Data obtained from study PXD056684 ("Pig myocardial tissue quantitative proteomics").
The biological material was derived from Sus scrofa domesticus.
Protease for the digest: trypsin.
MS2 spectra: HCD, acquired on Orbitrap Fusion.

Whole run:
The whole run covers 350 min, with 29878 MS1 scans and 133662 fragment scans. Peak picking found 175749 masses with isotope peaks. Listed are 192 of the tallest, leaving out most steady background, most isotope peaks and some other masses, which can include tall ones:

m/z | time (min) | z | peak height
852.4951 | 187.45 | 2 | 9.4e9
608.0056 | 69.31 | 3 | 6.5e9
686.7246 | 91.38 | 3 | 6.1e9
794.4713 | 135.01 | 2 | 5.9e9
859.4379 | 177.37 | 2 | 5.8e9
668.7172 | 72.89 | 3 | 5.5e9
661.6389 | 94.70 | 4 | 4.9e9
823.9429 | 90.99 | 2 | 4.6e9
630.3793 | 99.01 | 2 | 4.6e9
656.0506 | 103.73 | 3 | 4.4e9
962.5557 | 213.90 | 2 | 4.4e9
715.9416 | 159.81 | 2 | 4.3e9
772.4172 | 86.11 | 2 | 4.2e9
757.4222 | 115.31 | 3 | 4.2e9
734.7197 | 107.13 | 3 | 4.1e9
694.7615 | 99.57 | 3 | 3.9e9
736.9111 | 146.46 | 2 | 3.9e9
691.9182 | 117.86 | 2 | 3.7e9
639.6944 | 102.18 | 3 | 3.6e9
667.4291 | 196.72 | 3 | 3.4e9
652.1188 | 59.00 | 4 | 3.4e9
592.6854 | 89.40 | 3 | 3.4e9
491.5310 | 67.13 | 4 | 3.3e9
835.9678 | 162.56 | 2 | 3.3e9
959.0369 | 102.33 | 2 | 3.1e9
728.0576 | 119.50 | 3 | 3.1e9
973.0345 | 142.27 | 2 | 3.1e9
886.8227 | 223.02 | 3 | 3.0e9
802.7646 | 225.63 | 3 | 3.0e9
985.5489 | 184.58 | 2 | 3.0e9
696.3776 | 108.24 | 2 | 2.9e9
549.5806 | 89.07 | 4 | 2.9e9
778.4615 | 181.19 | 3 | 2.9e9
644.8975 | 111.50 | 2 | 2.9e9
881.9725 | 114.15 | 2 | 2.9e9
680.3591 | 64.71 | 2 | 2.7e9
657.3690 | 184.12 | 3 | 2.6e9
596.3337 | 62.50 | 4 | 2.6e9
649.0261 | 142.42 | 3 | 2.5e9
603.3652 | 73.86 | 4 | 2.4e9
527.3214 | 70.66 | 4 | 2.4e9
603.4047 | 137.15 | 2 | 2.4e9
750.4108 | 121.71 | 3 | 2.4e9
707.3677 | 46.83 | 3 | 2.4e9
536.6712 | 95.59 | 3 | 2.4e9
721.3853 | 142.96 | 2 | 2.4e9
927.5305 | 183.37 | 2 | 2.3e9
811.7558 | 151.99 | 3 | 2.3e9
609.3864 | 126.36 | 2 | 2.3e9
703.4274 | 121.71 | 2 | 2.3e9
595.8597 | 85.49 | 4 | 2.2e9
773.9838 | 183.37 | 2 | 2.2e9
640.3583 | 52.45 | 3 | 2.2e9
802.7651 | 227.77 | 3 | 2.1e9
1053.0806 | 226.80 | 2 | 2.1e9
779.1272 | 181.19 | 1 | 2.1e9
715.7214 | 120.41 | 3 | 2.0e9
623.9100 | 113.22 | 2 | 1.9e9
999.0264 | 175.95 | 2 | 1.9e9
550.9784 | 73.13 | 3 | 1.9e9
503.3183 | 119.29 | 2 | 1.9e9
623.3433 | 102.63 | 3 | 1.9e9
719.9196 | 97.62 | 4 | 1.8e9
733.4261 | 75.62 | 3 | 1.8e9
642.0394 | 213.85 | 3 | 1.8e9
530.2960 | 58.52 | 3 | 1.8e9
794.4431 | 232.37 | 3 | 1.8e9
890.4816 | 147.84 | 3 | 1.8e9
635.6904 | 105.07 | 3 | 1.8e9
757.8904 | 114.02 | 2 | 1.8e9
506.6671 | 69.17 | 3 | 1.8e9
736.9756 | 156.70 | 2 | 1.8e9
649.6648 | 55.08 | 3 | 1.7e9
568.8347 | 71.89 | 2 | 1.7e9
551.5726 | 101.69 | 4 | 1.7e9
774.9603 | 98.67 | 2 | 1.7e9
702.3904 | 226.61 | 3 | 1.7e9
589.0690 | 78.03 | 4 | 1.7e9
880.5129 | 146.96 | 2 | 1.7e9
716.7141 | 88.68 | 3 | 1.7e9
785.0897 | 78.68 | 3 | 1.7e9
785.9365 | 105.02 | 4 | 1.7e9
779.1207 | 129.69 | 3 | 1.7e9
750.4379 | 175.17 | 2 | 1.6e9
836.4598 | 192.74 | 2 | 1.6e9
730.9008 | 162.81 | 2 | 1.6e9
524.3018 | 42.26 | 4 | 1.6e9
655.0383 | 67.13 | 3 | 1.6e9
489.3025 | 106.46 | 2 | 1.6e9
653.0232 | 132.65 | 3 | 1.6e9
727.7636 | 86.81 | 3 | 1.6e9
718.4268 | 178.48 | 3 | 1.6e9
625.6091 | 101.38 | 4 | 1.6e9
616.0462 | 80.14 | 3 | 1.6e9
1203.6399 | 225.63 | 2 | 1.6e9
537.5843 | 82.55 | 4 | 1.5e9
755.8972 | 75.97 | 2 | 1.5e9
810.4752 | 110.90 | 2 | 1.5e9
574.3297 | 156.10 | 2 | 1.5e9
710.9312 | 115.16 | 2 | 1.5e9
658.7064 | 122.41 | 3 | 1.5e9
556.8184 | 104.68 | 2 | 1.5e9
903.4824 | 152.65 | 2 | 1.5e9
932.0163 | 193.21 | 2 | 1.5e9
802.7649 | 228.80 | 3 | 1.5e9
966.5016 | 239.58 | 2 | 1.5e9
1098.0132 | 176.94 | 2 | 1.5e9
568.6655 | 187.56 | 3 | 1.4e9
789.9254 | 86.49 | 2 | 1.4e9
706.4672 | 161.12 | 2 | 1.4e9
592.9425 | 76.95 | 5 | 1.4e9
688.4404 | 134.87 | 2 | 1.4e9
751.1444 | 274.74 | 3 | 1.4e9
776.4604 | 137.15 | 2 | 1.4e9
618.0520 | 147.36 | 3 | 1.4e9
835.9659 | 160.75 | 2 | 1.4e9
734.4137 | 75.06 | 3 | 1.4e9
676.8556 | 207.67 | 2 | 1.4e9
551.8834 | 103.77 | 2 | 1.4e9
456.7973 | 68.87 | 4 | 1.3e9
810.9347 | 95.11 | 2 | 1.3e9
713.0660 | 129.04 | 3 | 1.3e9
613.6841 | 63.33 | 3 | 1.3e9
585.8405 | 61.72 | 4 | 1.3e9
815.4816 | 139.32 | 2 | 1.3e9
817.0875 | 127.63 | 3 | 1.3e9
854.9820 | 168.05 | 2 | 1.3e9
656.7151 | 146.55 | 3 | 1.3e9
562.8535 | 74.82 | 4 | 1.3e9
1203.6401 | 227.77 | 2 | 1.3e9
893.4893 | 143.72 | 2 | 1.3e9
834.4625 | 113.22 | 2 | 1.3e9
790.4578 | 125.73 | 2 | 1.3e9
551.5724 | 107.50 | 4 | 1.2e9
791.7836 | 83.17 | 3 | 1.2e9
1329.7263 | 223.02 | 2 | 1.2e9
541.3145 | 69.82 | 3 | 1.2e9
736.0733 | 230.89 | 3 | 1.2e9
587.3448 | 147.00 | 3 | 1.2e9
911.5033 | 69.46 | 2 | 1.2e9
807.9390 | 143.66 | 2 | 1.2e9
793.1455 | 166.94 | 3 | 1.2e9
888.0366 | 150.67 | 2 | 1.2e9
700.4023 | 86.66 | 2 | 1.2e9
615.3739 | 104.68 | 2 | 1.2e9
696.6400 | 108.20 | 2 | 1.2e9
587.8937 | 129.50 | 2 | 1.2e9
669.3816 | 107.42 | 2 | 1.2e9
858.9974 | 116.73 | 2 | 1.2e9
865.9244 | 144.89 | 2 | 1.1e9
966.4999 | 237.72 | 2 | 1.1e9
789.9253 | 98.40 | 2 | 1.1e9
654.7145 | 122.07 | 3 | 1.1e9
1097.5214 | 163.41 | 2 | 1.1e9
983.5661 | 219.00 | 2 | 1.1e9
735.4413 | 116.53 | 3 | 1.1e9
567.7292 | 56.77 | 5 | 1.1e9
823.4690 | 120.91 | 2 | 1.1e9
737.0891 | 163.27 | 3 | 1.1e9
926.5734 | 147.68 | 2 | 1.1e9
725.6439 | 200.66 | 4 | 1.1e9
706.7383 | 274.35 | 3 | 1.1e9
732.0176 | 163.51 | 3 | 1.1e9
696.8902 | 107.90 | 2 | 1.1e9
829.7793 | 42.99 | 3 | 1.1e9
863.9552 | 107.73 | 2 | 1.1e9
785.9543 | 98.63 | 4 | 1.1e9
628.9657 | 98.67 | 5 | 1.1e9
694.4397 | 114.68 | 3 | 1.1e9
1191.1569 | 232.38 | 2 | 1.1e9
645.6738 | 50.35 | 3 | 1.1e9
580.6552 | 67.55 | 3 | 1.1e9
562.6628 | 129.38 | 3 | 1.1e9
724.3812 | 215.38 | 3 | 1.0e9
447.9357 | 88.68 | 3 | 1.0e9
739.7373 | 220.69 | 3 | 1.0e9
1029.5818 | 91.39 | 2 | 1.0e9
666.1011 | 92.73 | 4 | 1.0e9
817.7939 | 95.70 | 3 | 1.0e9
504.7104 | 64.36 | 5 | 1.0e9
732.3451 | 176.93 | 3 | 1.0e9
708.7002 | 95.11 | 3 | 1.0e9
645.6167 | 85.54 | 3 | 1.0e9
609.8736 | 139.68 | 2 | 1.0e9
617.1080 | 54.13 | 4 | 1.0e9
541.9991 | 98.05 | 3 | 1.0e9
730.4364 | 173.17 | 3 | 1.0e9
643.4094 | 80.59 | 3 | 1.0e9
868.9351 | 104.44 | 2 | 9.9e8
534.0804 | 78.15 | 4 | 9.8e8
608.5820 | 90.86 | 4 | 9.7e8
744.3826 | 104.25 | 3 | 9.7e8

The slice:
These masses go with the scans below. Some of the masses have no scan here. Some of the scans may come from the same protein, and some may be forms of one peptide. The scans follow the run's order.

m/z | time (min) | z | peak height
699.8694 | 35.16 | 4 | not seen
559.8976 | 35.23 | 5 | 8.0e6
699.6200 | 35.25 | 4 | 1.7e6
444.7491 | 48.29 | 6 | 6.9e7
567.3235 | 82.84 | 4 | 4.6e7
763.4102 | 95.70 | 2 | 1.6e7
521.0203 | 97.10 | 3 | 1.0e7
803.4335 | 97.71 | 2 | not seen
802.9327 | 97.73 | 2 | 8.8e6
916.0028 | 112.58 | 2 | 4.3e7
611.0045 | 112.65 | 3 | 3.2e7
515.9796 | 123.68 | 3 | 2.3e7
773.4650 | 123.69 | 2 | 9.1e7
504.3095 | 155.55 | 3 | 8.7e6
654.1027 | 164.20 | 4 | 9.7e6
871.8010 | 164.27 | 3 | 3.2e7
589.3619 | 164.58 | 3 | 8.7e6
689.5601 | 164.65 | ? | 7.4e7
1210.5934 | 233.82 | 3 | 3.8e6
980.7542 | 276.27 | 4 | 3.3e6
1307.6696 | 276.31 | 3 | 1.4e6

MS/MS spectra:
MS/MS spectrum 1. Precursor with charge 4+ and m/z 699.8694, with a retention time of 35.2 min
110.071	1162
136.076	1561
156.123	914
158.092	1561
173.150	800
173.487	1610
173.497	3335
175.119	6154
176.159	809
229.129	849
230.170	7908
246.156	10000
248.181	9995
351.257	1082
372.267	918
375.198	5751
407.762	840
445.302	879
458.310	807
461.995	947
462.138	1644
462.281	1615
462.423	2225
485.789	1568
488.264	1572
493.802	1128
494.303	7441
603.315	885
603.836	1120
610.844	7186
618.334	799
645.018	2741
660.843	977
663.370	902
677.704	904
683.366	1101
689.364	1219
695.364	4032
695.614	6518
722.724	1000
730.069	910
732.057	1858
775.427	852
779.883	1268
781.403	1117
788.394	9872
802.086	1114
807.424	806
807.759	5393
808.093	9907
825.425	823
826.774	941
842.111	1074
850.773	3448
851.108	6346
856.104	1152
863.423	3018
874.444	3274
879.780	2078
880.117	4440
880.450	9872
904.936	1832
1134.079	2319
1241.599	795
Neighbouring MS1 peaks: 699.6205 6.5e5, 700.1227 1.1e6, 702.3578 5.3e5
Marked peaks: y2 = 246.16; b14+++ isotope = 808.09; b9++ = 788.39; intact tag = 230.17; b4++ = 494.30; y8++ = 610.84; precursor-NH3++++ isotope = 695.61; b15+++ isotope = 851.11; y1 = 175.12; y3 = 375.20; b14+++ = 807.76; precursor-NH3++++ = 695.36; b15+++ = 850.77; b16+++ = 874.44; y7 = 863.42; b10+++ = 645.02; y13++ = 904.94; b4-NH3++ = 485.79; Imm-Y = 136.08; y1-NH3 = 158.09; b9-NH3++ = 779.88; y11++ = 781.40; b2++ = 372.27; y5 = 603.32; y2-NH3 = 229.13
Proposed peptide: [TMT6plex]-K[TMT6plex]REDC[Carbamidomethyl]SPEDK[TMT6plex]PYIDEAR at M+1 [near certain, 99%]

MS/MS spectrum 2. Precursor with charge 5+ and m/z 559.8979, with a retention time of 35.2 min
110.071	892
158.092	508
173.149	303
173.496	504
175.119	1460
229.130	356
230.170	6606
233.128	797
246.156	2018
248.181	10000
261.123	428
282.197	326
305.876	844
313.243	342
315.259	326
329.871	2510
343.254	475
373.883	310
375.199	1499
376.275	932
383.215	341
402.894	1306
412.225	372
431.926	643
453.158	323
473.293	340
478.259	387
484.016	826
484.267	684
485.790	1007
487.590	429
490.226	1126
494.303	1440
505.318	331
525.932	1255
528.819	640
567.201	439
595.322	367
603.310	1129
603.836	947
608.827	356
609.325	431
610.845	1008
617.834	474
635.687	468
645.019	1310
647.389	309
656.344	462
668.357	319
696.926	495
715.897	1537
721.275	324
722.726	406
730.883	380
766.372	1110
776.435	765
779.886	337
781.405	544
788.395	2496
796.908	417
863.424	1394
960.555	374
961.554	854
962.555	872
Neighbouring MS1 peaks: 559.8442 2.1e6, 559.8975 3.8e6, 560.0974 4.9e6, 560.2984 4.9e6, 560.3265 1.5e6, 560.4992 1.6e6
Marked peaks: intact tag = 230.17; b4+++ = 329.87; b9++ = 788.40; y2 = 246.16; y3 = 375.20; y1 = 175.12; b4++ = 494.30; y7 = 863.42; b10+++ = 645.02; b9+++ = 525.93; y5 = 603.31; y4 = 490.23; y6 = 766.37; y8++ = 610.85; b4-NH3++ = 485.79; int PY-CO = 233.13; y11++ = 781.41; y1-NH3 = 158.09; b6++ = 617.83; b6-NH3++ = 609.33; b8+++ = 487.59; int PY = 261.12; b8++ = 730.88; b6+++ = 412.23; y2-NH3 = 229.13; b6-H2O++ = 608.83; b5+++ = 383.22; int DK[TMT6plex] = 473.29; b9-NH3++ = 779.89; y9++ = 668.36
Proposed peptide: [TMT6plex]-K[TMT6plex]REDC[Carbamidomethyl]SPEDK[TMT6plex]PYIDEAR [near certain, 99%]

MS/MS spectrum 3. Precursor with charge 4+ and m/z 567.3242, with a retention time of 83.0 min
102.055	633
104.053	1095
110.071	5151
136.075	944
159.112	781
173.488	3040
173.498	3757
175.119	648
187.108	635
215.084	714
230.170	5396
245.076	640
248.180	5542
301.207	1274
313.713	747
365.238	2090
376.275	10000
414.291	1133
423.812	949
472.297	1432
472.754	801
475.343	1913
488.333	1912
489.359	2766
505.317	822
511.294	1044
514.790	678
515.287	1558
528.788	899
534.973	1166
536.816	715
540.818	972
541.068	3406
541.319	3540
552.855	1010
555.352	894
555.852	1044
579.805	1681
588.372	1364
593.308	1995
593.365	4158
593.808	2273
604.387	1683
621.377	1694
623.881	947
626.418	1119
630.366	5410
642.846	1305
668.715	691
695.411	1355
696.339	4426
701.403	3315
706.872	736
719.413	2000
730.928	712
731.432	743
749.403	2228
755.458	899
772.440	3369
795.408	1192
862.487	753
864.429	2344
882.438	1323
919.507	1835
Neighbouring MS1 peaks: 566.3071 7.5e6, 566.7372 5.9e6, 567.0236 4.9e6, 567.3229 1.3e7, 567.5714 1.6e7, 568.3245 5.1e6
Marked peaks: y1 = 376.28; intact tag = 230.17; Imm-H = 110.07; y2 = 489.36; b9++ isotope = 593.81; b5 = 749.40; b9++ = 593.31; b7 = 919.51; b2 = 472.30; b10++ = 642.85; y3 = 626.42; Imm-Y = 136.08; b8++ = 528.79; y4 = 755.46; b6 = 862.49; y3++ = 313.71; b11++ = 706.87; Imm-E = 102.06
Proposed peptide: [TMT6plex]-IEYGGLGHEVQVEHIK[TMT6plex] [very likely, 90%]

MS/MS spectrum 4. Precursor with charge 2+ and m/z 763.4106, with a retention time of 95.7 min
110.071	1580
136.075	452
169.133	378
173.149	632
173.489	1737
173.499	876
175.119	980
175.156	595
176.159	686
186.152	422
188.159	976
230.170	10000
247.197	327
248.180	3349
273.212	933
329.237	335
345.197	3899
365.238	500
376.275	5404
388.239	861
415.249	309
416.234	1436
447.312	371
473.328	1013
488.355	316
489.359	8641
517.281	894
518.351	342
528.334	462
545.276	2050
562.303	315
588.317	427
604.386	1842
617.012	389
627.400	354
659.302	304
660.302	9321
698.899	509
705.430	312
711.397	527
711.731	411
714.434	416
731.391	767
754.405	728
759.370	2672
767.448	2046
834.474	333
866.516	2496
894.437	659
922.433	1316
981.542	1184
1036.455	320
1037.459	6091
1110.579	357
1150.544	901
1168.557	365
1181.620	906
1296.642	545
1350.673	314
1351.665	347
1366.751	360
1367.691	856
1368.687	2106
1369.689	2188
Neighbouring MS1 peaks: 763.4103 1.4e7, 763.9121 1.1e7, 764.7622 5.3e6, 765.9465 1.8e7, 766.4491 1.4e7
Marked peaks: intact tag = 230.17; b4 = 660.30; y2 = 489.36; b7 = 1037.46; y1 = 376.28; b1 = 345.20; b5 = 759.37; y5 = 866.52; b3 = 545.28; y4 = 767.45; y3 = 604.39; b2 = 416.23; b6 = 922.43; y6 = 981.54; y8 = 1181.62; b8 = 1150.54; a3 = 517.28; a2 = 388.24; precursor-H2O++ = 754.41; a6 = 894.44; Imm-Y = 136.08; y7 = 1110.58
Proposed peptide: [TMT6plex]-DAEDVYDLK[TMT6plex] [near certain, 99%]

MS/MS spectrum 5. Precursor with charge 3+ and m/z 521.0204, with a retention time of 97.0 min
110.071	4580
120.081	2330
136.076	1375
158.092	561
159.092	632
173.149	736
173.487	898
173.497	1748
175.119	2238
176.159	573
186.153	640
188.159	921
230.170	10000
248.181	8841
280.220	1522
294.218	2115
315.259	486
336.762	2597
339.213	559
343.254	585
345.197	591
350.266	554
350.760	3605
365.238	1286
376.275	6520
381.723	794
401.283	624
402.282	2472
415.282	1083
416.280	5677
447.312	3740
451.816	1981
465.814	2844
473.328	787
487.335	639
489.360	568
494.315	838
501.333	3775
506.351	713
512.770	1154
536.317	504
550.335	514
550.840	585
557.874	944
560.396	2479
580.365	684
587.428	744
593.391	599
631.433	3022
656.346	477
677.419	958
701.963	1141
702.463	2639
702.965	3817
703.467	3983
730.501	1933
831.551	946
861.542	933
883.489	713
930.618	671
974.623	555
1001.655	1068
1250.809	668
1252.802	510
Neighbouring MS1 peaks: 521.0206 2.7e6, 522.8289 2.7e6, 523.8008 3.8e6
Marked peaks: intact tag = 230.17; y1 = 376.28; b3++ = 416.28; b5++ = 501.33; y2 = 447.31; b2++ = 350.76; y4 = 631.43; b4++ = 465.81; y3 = 560.40; b1++ = 294.22; y5 = 730.50; b5 = 1001.66; b3 = 831.55; b6++ = 557.87; y6 = 861.54; b1 = 587.43; b4 = 930.62; b7++ = 593.39; y7 = 974.62
Proposed peptide: [TMT6plex]-K[TMT6plex]LMVALAK[TMT6plex] [near certain, 99%]

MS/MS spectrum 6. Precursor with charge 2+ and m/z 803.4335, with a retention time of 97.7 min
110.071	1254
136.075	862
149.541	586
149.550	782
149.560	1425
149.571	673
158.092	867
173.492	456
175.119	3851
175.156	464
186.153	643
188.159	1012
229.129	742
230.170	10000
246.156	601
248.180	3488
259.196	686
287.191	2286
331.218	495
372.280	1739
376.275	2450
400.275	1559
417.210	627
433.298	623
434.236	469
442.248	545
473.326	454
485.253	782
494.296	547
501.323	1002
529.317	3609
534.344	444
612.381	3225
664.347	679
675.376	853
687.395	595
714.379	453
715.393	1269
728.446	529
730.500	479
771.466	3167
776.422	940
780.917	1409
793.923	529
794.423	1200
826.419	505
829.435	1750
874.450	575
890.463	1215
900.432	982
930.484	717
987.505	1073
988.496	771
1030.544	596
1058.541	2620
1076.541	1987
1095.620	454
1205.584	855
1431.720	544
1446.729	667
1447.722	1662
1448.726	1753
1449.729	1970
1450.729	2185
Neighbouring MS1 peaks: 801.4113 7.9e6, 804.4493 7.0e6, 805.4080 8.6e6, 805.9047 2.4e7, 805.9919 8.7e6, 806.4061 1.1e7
Marked peaks: intact tag = 230.17; y1 = 175.12; b3 = 529.32; b8 = 1058.54; b1 = 287.19; y10 = 1076.54; b5 = 829.44; a2 = 372.28; b2 = 400.28; b4 = 715.39; y9 = 890.46; precursor-NH3++ = 794.42; b7 = 987.51; a3 = 501.32; y8 = 776.42; y1-NH3 = 158.09; y11 = 1205.58; y7 = 675.38; y2-NH3 = 229.13; b6 = 930.48; a1 = 259.20; y4-NH3 = 417.21; y2 = 246.16; a8 = 1030.54; a4 = 687.40; precursor-H2O++ = 793.92; y4 = 434.24
Proposed peptide: [TMT6plex]-GLEWNTGAISTAR at M+1 [near certain, 99%]

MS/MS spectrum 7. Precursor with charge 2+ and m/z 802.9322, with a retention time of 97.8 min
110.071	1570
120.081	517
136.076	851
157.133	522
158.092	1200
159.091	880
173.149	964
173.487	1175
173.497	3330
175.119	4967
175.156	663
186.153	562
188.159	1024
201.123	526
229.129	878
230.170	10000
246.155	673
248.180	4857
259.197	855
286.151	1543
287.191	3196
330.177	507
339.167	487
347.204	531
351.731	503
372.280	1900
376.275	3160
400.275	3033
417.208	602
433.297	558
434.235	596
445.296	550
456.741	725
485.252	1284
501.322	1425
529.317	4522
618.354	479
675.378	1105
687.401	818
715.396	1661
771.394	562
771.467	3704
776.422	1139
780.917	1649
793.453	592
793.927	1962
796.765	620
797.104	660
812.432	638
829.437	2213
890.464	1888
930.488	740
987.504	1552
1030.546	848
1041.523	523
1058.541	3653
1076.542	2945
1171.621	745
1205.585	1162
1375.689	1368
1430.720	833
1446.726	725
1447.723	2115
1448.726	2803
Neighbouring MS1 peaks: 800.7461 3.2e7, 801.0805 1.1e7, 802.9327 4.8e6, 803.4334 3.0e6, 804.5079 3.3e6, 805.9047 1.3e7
Marked peaks: intact tag = 230.17; y1 = 175.12; b3 = 529.32; b8 = 1058.54; b1 = 287.19; b2 = 400.28; y10 = 1076.54; b5 = 829.44; precursor-H2O++ = 793.93; a2 = 372.28; y9 = 890.46; b4 = 715.40; b7 = 987.50; a3 = 501.32; y1-NH3 = 158.09; y11 = 1205.59; y8 = 776.42; y7 = 675.38; Imm-W = 159.09; y2-NH3 = 229.13; a1 = 259.20; a8 = 1030.55; a4 = 687.40; b9 = 1171.62; b6 = 930.49; y2 = 246.16; y4-NH3 = 417.21; y4 = 434.24; y3 = 347.20; int IS = 201.12; b8-NH3 = 1041.52; y3-NH3 = 330.18; y6 = 618.35
Proposed peptide: [TMT6plex]-GLEWNTGAISTAR [near certain, 99%]

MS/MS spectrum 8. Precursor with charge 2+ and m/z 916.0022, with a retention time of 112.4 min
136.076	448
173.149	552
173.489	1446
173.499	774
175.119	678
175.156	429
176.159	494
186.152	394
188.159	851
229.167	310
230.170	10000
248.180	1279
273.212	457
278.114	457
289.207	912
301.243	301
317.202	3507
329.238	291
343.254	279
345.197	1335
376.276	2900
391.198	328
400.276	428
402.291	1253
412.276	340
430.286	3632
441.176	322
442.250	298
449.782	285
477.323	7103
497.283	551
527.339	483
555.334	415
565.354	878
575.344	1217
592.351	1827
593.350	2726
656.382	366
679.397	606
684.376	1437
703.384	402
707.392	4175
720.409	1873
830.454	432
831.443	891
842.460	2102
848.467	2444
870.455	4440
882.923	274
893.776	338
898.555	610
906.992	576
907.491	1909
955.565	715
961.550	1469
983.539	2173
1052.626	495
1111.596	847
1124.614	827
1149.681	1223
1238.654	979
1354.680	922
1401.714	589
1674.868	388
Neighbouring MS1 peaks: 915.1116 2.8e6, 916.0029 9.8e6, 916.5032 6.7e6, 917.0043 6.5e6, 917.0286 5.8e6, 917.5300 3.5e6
Marked peaks: intact tag = 230.17; y2 = 477.32; b5 = 870.46; b4 = 707.39; b2 = 430.29; b1 = 317.20; y1 = 376.28; b3 = 593.35; y5 = 848.47; b6 = 983.54; a5 = 842.46; precursor-NH3++ = 907.49; y4 = 720.41; y3 = 592.35; y6 = 961.55; a2 = 402.29; b3-H2O = 575.34; y8 = 1238.65; b9 = 1354.68; a1 = 289.21; y5-NH3 = 831.44; a3 = 565.35; b7 = 1111.60; y7 = 1124.61; a4 = 679.40; y9 = 1401.71; precursor-H2O++ = 906.99; int YN = 278.11; Imm-Y = 136.08; y5-H2O = 830.45; y4-NH3 = 703.38; b2-H2O = 412.28; int LYN = 391.20; int YNY = 441.18
Proposed peptide: [TMT6plex]-SLYNYIQQDTK[TMT6plex] [near certain, 99%]

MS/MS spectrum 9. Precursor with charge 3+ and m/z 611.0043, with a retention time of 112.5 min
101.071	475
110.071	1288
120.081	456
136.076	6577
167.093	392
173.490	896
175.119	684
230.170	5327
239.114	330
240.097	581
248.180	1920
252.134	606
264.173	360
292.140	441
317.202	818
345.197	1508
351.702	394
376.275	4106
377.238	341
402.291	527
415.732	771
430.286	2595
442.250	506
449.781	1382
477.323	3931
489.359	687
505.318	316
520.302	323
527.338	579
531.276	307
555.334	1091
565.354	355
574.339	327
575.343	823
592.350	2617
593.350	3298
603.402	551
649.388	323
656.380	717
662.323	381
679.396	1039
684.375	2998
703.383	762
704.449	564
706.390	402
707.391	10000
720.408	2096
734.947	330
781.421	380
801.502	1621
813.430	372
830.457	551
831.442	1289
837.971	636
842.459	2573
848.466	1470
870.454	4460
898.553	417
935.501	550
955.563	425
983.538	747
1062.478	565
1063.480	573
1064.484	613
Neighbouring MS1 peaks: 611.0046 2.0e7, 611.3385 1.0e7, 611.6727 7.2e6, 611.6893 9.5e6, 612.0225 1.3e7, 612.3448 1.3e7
The same neutral mass as scan 8, at another charge and at about the same time. Shared peaks include that scan's b4, b5, b6, y1, y2, y3, y4 and y5.
Marked peaks: b4 = 707.39; Imm-Y = 136.08; intact tag = 230.17; b5 = 870.45; y1 = 376.28; y2 = 477.32; b3 = 593.35; y3 = 592.35; b2 = 430.29; a5 = 842.46; y4 = 720.41; y5 = 848.47; y5-NH3 = 831.44; a4 = 679.40; b3-H2O = 575.34; b1 = 317.20; y5-H2O++ = 415.73; y4-NH3 = 703.38; b6 = 983.54; y5-H2O = 830.46; a2 = 402.29; Imm-Q = 101.07; y4-H2O++ = 351.70; a3 = 565.35; y3-H2O = 574.34
Proposed peptide: [TMT6plex]-SLYNYIQQDTK[TMT6plex] [near certain, 99%]
Likely interfering peptide: [TMT6plex]-DPIEPPGPPTNLK[TMT6plex], 3+, precursor 611.69. Ions: b2 = 442.25; y2 = 489.36; b3 = 555.33; y3 = 603.40; b4 = 684.38; y4 = 704.45; y5 = 801.50; y6 = 898.55; b7 = 935.50

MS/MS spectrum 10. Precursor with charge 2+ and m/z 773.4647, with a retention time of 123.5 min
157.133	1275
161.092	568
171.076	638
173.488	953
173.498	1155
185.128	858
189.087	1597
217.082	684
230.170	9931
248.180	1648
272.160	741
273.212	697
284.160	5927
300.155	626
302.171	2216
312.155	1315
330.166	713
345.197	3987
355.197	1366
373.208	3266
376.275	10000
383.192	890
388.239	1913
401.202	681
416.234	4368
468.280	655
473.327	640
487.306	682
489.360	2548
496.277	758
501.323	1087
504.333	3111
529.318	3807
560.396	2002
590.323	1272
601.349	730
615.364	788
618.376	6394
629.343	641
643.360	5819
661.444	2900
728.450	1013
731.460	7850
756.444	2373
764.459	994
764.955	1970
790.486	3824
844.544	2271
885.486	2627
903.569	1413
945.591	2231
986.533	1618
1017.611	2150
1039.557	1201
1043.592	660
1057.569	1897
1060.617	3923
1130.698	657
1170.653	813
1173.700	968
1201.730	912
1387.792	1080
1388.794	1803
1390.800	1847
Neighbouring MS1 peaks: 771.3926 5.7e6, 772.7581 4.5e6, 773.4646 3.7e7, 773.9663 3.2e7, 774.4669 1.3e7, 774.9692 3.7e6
Marked peaks: y1 = 376.28; intact tag = 230.17; b4 = 643.36; b2 = 416.23; b1 = 345.20; y5 = 790.49; b3 = 529.32; y4 = 661.44; b6 = 885.49; y2 = 489.36; b5 = 756.44; y7 = 1017.61; y3 = 560.40; precursor-NH3++ = 764.96; a2 = 388.24; b8 = 1057.57; b7 = 986.53; y6 = 903.57; int AL-CO = 157.13; b8-H2O = 1039.56; a3 = 501.32; a5 = 728.45; precursor-H2O++ = 764.46; y9 = 1201.73; int AL = 185.13; b9 = 1170.65; a4 = 615.36; y8 = 1130.70
Proposed peptide: [TMT6plex]-DALNIETAIK[TMT6plex] [near certain, 99%]

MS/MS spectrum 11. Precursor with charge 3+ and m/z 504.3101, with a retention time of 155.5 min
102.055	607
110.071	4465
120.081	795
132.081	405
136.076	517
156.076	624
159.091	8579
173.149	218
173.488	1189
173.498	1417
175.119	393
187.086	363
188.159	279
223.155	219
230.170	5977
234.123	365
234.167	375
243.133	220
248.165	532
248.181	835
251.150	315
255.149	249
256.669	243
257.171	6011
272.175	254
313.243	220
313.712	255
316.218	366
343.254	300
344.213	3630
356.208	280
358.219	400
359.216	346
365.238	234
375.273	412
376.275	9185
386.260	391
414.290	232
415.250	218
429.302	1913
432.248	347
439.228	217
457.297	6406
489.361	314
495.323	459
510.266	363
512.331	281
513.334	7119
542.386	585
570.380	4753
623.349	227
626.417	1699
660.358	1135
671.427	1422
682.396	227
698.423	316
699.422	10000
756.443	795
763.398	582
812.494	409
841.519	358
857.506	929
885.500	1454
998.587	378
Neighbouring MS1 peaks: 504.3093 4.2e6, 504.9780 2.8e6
Marked peaks: b4 = 699.42; y1 = 376.28; Imm-W = 159.09; y2 = 513.33; b2 = 457.30; y2++ = 257.17; intact tag = 230.17; b3 = 570.38; Imm-H = 110.07; b1 = 344.21; a2 = 429.30; y3 = 626.42; b5 = 885.50; a4 = 671.43; a5 = 857.51; Imm-E = 102.06; a3 = 542.39; y2-H2O = 495.32; y4 = 812.49; b6 = 998.59; a1 = 316.22; int LH = 251.15; y3++ = 313.71; b4-NH3 = 682.40; int LE = 243.13; int LH-CO = 223.16
Proposed peptide: [TMT6plex]-NLLEWLHK[TMT6plex] [near certain, 99%]

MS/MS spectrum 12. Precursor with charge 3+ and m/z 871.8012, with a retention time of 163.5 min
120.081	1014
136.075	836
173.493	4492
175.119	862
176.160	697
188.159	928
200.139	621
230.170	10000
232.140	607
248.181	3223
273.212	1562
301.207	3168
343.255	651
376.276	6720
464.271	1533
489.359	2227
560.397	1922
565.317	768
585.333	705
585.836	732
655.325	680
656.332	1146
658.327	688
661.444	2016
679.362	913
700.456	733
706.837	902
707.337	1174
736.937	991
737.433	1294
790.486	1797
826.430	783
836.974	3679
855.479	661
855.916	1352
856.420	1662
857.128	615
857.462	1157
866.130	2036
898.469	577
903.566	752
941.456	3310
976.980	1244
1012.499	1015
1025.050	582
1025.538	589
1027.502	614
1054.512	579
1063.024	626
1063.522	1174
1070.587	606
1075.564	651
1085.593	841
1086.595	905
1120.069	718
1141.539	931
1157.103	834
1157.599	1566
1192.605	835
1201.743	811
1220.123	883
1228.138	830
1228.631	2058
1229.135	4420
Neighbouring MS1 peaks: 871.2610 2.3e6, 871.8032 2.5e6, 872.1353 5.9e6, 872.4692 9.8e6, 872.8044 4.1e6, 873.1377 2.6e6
Against scan 10, this peptide measures about 1067.47 Da heavier. The peaks in common include that scan's y1, y2, y3, y4, y5, y6 and y9.
Marked peaks: intact tag = 230.17; y1 = 376.28; y13++ = 836.97; b6 = 941.46; b1 = 301.21; y2 = 489.36; precursor-NH3+++ = 866.13; y4 = 661.44; y3 = 560.40; y5 = 790.49; b13++ isotope = 856.42; y18++ isotope = 1157.60; a1 = 273.21; b2 = 464.27; b13++ = 855.92; y11++ isotope = 737.43; b15++ = 976.98; b10++ isotope = 707.34; b17++ isotope = 1063.52; b7 = 1012.50; Imm-F = 120.08; y11++ = 736.94; b8 = 1141.54; b4 = 679.36; b10++ = 706.84; Imm-Y = 136.08; y18++ = 1157.10; y9 = 1201.74; b5 = 826.43; b3 = 565.32; y6 = 903.57; y17++ = 1075.56; b17++ = 1063.02; b16++ = 1027.50; y16++ = 1025.05; b17-NH3++ = 1054.51
Proposed peptide: [TMT6plex]-AYTNFDAERDALNIETAIK[TMT6plex] [near certain, 99%]

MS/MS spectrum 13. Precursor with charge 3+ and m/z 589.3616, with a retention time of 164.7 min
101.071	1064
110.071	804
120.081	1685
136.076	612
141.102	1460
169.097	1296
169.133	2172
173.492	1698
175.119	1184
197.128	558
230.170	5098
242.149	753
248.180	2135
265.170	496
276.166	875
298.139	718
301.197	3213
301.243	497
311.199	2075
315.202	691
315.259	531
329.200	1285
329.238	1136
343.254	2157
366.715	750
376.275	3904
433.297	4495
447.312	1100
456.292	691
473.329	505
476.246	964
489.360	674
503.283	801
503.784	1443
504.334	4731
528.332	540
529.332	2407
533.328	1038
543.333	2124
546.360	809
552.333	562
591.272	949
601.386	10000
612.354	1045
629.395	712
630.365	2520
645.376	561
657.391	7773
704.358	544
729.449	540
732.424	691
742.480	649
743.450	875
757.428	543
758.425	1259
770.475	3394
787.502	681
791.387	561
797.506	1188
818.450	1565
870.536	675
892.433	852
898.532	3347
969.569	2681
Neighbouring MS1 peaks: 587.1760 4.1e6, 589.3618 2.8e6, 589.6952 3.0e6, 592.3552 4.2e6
Marked peaks: y4 = 601.39; b3 = 657.39; intact tag = 230.17; y3 = 504.33; y2 = 433.30; y1 = 376.28; b4 = 770.48; b5 = 898.53; y4++ = 301.20; b6 = 969.57; b2 = 529.33; int PV-CO = 169.13; b1 = 343.25; int AP-CO = 141.10; int AP = 169.10; y6 = 797.51; Imm-Q = 101.07; int QL = 242.15; a3 = 629.40; a5 = 870.54; a4 = 742.48; int PV = 197.13; a1 = 315.26
Proposed peptide: [TMT6plex]-LWQLQAPVPAGK[TMT6plex] [near certain, 99%]

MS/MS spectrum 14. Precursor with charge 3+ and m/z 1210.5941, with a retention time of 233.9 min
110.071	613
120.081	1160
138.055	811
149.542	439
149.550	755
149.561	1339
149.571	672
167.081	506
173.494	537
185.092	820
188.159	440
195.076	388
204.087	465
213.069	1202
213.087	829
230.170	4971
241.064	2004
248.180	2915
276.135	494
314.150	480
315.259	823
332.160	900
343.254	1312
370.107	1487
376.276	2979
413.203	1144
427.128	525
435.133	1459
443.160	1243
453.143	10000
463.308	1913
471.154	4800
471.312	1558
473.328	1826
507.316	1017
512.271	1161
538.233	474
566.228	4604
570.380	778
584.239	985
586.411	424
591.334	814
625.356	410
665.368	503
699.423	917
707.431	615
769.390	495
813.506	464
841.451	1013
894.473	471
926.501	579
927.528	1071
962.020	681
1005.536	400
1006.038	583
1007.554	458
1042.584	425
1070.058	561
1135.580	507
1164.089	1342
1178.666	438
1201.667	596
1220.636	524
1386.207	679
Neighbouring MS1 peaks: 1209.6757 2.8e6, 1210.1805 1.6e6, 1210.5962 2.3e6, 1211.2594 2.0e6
Marked peaks: no ion series assigned
Proposed peptide: unassigned
Part of the spectrum fits: [TMT6plex]-LQVELDNVTGLLTQSDSK[TMT6plex], 2+, precursor 1209.68. Ions: y1 = 376.28; y2 = 463.31; b2 = 471.31; b3 = 570.38; y4 = 665.37; b4 = 699.42; y6 = 894.47; y7 = 1007.55

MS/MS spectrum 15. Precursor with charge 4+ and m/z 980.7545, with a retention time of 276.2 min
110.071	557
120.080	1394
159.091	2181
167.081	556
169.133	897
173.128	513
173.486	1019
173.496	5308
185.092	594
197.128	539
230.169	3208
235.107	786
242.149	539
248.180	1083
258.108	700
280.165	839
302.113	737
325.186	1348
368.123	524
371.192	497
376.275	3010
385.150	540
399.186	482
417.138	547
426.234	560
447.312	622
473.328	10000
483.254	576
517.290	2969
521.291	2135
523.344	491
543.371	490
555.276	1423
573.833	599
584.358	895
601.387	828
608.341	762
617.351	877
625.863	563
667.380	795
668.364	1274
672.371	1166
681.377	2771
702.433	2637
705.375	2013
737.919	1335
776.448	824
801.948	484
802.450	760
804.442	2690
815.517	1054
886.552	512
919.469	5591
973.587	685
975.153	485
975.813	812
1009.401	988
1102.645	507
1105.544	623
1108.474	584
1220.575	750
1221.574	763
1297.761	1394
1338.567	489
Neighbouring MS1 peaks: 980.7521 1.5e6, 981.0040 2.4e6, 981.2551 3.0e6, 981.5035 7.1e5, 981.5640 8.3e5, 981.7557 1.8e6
Marked peaks: y2 = 473.33; b7 = 919.47; intact tag = 230.17; y1 = 376.28; b6 = 804.44; y4 = 702.43; Imm-W = 159.09; b3 = 521.29; b5 = 705.38; int PSIQE = 555.28; Imm-F = 120.08; y10 = 1297.76; int PVQ = 325.19; int PSIQEL = 668.36; y5 = 815.52; int PV-CO = 169.13; y3-NH3 = 584.36; y3 = 601.39; a6 = 776.45; int FS = 235.11; b9 isotope = 1221.57; b9 = 1220.58; int DW = 302.11; int QE = 258.11; y7 = 973.59; b8 = 1105.54; int SP = 185.09; int PVQSA = 483.25; int PSIQ = 426.23; int SP-H2O = 167.08; int DWD = 417.14; int PV = 197.13; int IQ = 242.15; y6 = 886.55; int IQE = 371.19; int PSVD = 399.19
Proposed peptide: [TMT6plex]-GFSPSVDWDTVDFDSAPSIQELPVQSAITQPK[TMT6plex] [very likely, 90%]

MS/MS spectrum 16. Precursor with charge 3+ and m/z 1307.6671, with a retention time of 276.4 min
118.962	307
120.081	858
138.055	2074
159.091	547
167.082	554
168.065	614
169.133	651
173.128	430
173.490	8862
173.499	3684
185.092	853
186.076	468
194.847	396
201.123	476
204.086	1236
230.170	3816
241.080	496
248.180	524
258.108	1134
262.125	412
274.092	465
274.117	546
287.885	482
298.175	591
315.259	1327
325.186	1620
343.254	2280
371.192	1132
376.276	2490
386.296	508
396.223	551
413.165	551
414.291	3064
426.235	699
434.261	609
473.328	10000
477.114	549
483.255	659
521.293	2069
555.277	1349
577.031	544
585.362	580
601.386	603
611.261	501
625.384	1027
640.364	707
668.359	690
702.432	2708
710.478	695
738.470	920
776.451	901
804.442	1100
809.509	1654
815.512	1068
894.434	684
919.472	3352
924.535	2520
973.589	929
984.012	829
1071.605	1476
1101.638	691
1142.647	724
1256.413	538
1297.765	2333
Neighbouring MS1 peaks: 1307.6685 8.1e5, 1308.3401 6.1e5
Marked peaks: y2 = 473.33; intact tag = 230.17; b7 = 919.47; y4 = 702.43; y1 = 376.28; y10 = 1297.77; b3 = 521.29; int PVQ = 325.19; int PSIQE = 555.28; int IQE = 371.19; b6 = 804.44; y5 = 815.51; y7 = 973.59; a6 = 776.45; Imm-F = 120.08; int PSIQ = 426.24; y8 = 1101.64; int PSIQEL = 668.36; int PVQSA = 483.26; b2 = 434.26; y3 = 601.39; int PSI = 298.18; Imm-W = 159.09
Proposed peptide: [TMT6plex]-GFSPSVDWDTVDFDSAPSIQELPVQSAITQPK[TMT6plex] at M+1 [likely, 75%]; alternatively [TMT6plex]-GFSPSVDWDTVDFDSAPSIQ[Deamidated]ELPVQSAITQPK[TMT6plex] [long shot, 15%]

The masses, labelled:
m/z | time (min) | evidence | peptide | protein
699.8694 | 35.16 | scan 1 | [TMT6plex]-K[TMT6plex]REDC[Carbamidomethyl]SPEDK[TMT6plex]PYIDEAR at M+1 | Carboxymethylenebutenolidase homolog (A0A8D1QRX3)
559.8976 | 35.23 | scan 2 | [TMT6plex]-K[TMT6plex]REDC[Carbamidomethyl]SPEDK[TMT6plex]PYIDEAR | Carboxymethylenebutenolidase homolog (A0A8D1QRX3)
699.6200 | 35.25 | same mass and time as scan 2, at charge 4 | [TMT6plex]-K[TMT6plex]REDC[Carbamidomethyl]SPEDK[TMT6plex]PYIDEAR | Carboxymethylenebutenolidase homolog (A0A8D1QRX3)
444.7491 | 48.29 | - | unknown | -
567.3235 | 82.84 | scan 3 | [TMT6plex]-IEYGGLGHEVQVEHIK[TMT6plex] | Carboxymethylenebutenolidase homolog (A0A8D1QRX3)
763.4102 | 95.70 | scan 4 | [TMT6plex]-DAEDVYDLK[TMT6plex] | Carboxymethylenebutenolidase homolog (A0A8D1QRX3)
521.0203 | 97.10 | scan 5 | [TMT6plex]-K[TMT6plex]LMVALAK[TMT6plex] | ANXA2
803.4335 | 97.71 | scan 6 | [TMT6plex]-GLEWNTGAISTAR at M+1 | SUOX
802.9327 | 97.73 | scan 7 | [TMT6plex]-GLEWNTGAISTAR | SUOX
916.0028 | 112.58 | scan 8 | [TMT6plex]-SLYNYIQQDTK[TMT6plex] | ANXA2
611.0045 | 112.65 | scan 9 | [TMT6plex]-SLYNYIQQDTK[TMT6plex] | ANXA2
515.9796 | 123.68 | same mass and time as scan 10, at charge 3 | [TMT6plex]-DALNIETAIK[TMT6plex] | ANXA2
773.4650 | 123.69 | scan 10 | [TMT6plex]-DALNIETAIK[TMT6plex] | ANXA2
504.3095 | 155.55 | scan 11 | [TMT6plex]-NLLEWLHK[TMT6plex] | Carboxymethylenebutenolidase homolog (A0A8D1QRX3)
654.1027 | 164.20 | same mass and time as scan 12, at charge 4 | [TMT6plex]-AYTNFDAERDALNIETAIK[TMT6plex] | ANXA2
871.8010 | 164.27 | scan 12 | [TMT6plex]-AYTNFDAERDALNIETAIK[TMT6plex] | ANXA2
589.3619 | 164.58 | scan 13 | [TMT6plex]-LWQLQAPVPAGK[TMT6plex] | SUOX
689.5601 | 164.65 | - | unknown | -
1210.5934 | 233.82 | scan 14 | unknown | -
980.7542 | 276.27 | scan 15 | [TMT6plex]-GFSPSVDWDTVDFDSAPSIQELPVQSAITQPK[TMT6plex] | SUOX
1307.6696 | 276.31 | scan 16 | [TMT6plex]-GFSPSVDWDTVDFDSAPSIQELPVQSAITQPK[TMT6plex] at M+1 (uncertain) | SUOX

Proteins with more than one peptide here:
- Scans 1, 2, 3, 4 and 11: 4 peptides of Carboxymethylenebutenolidase homolog (A0A8D1QRX3). These scans cover residues 16-31, 161-169, 219-235 and 237-244 of its 246 residues.
- Scans 5, 8, 9, 10 and 12: 4 peptides of Annexin A2 (ANXA2, P19620). These scans cover residues 29-47, 169-176 and 314-324 of its 339 residues.
- Scans 6, 7, 13, 15 and 16: 3 peptides of Sulfite oxidase, mitochondrial (SUOX, A0A8D1Z3D4). These scans cover residues 280-292, 402-433 and 490-501 of its 545 residues.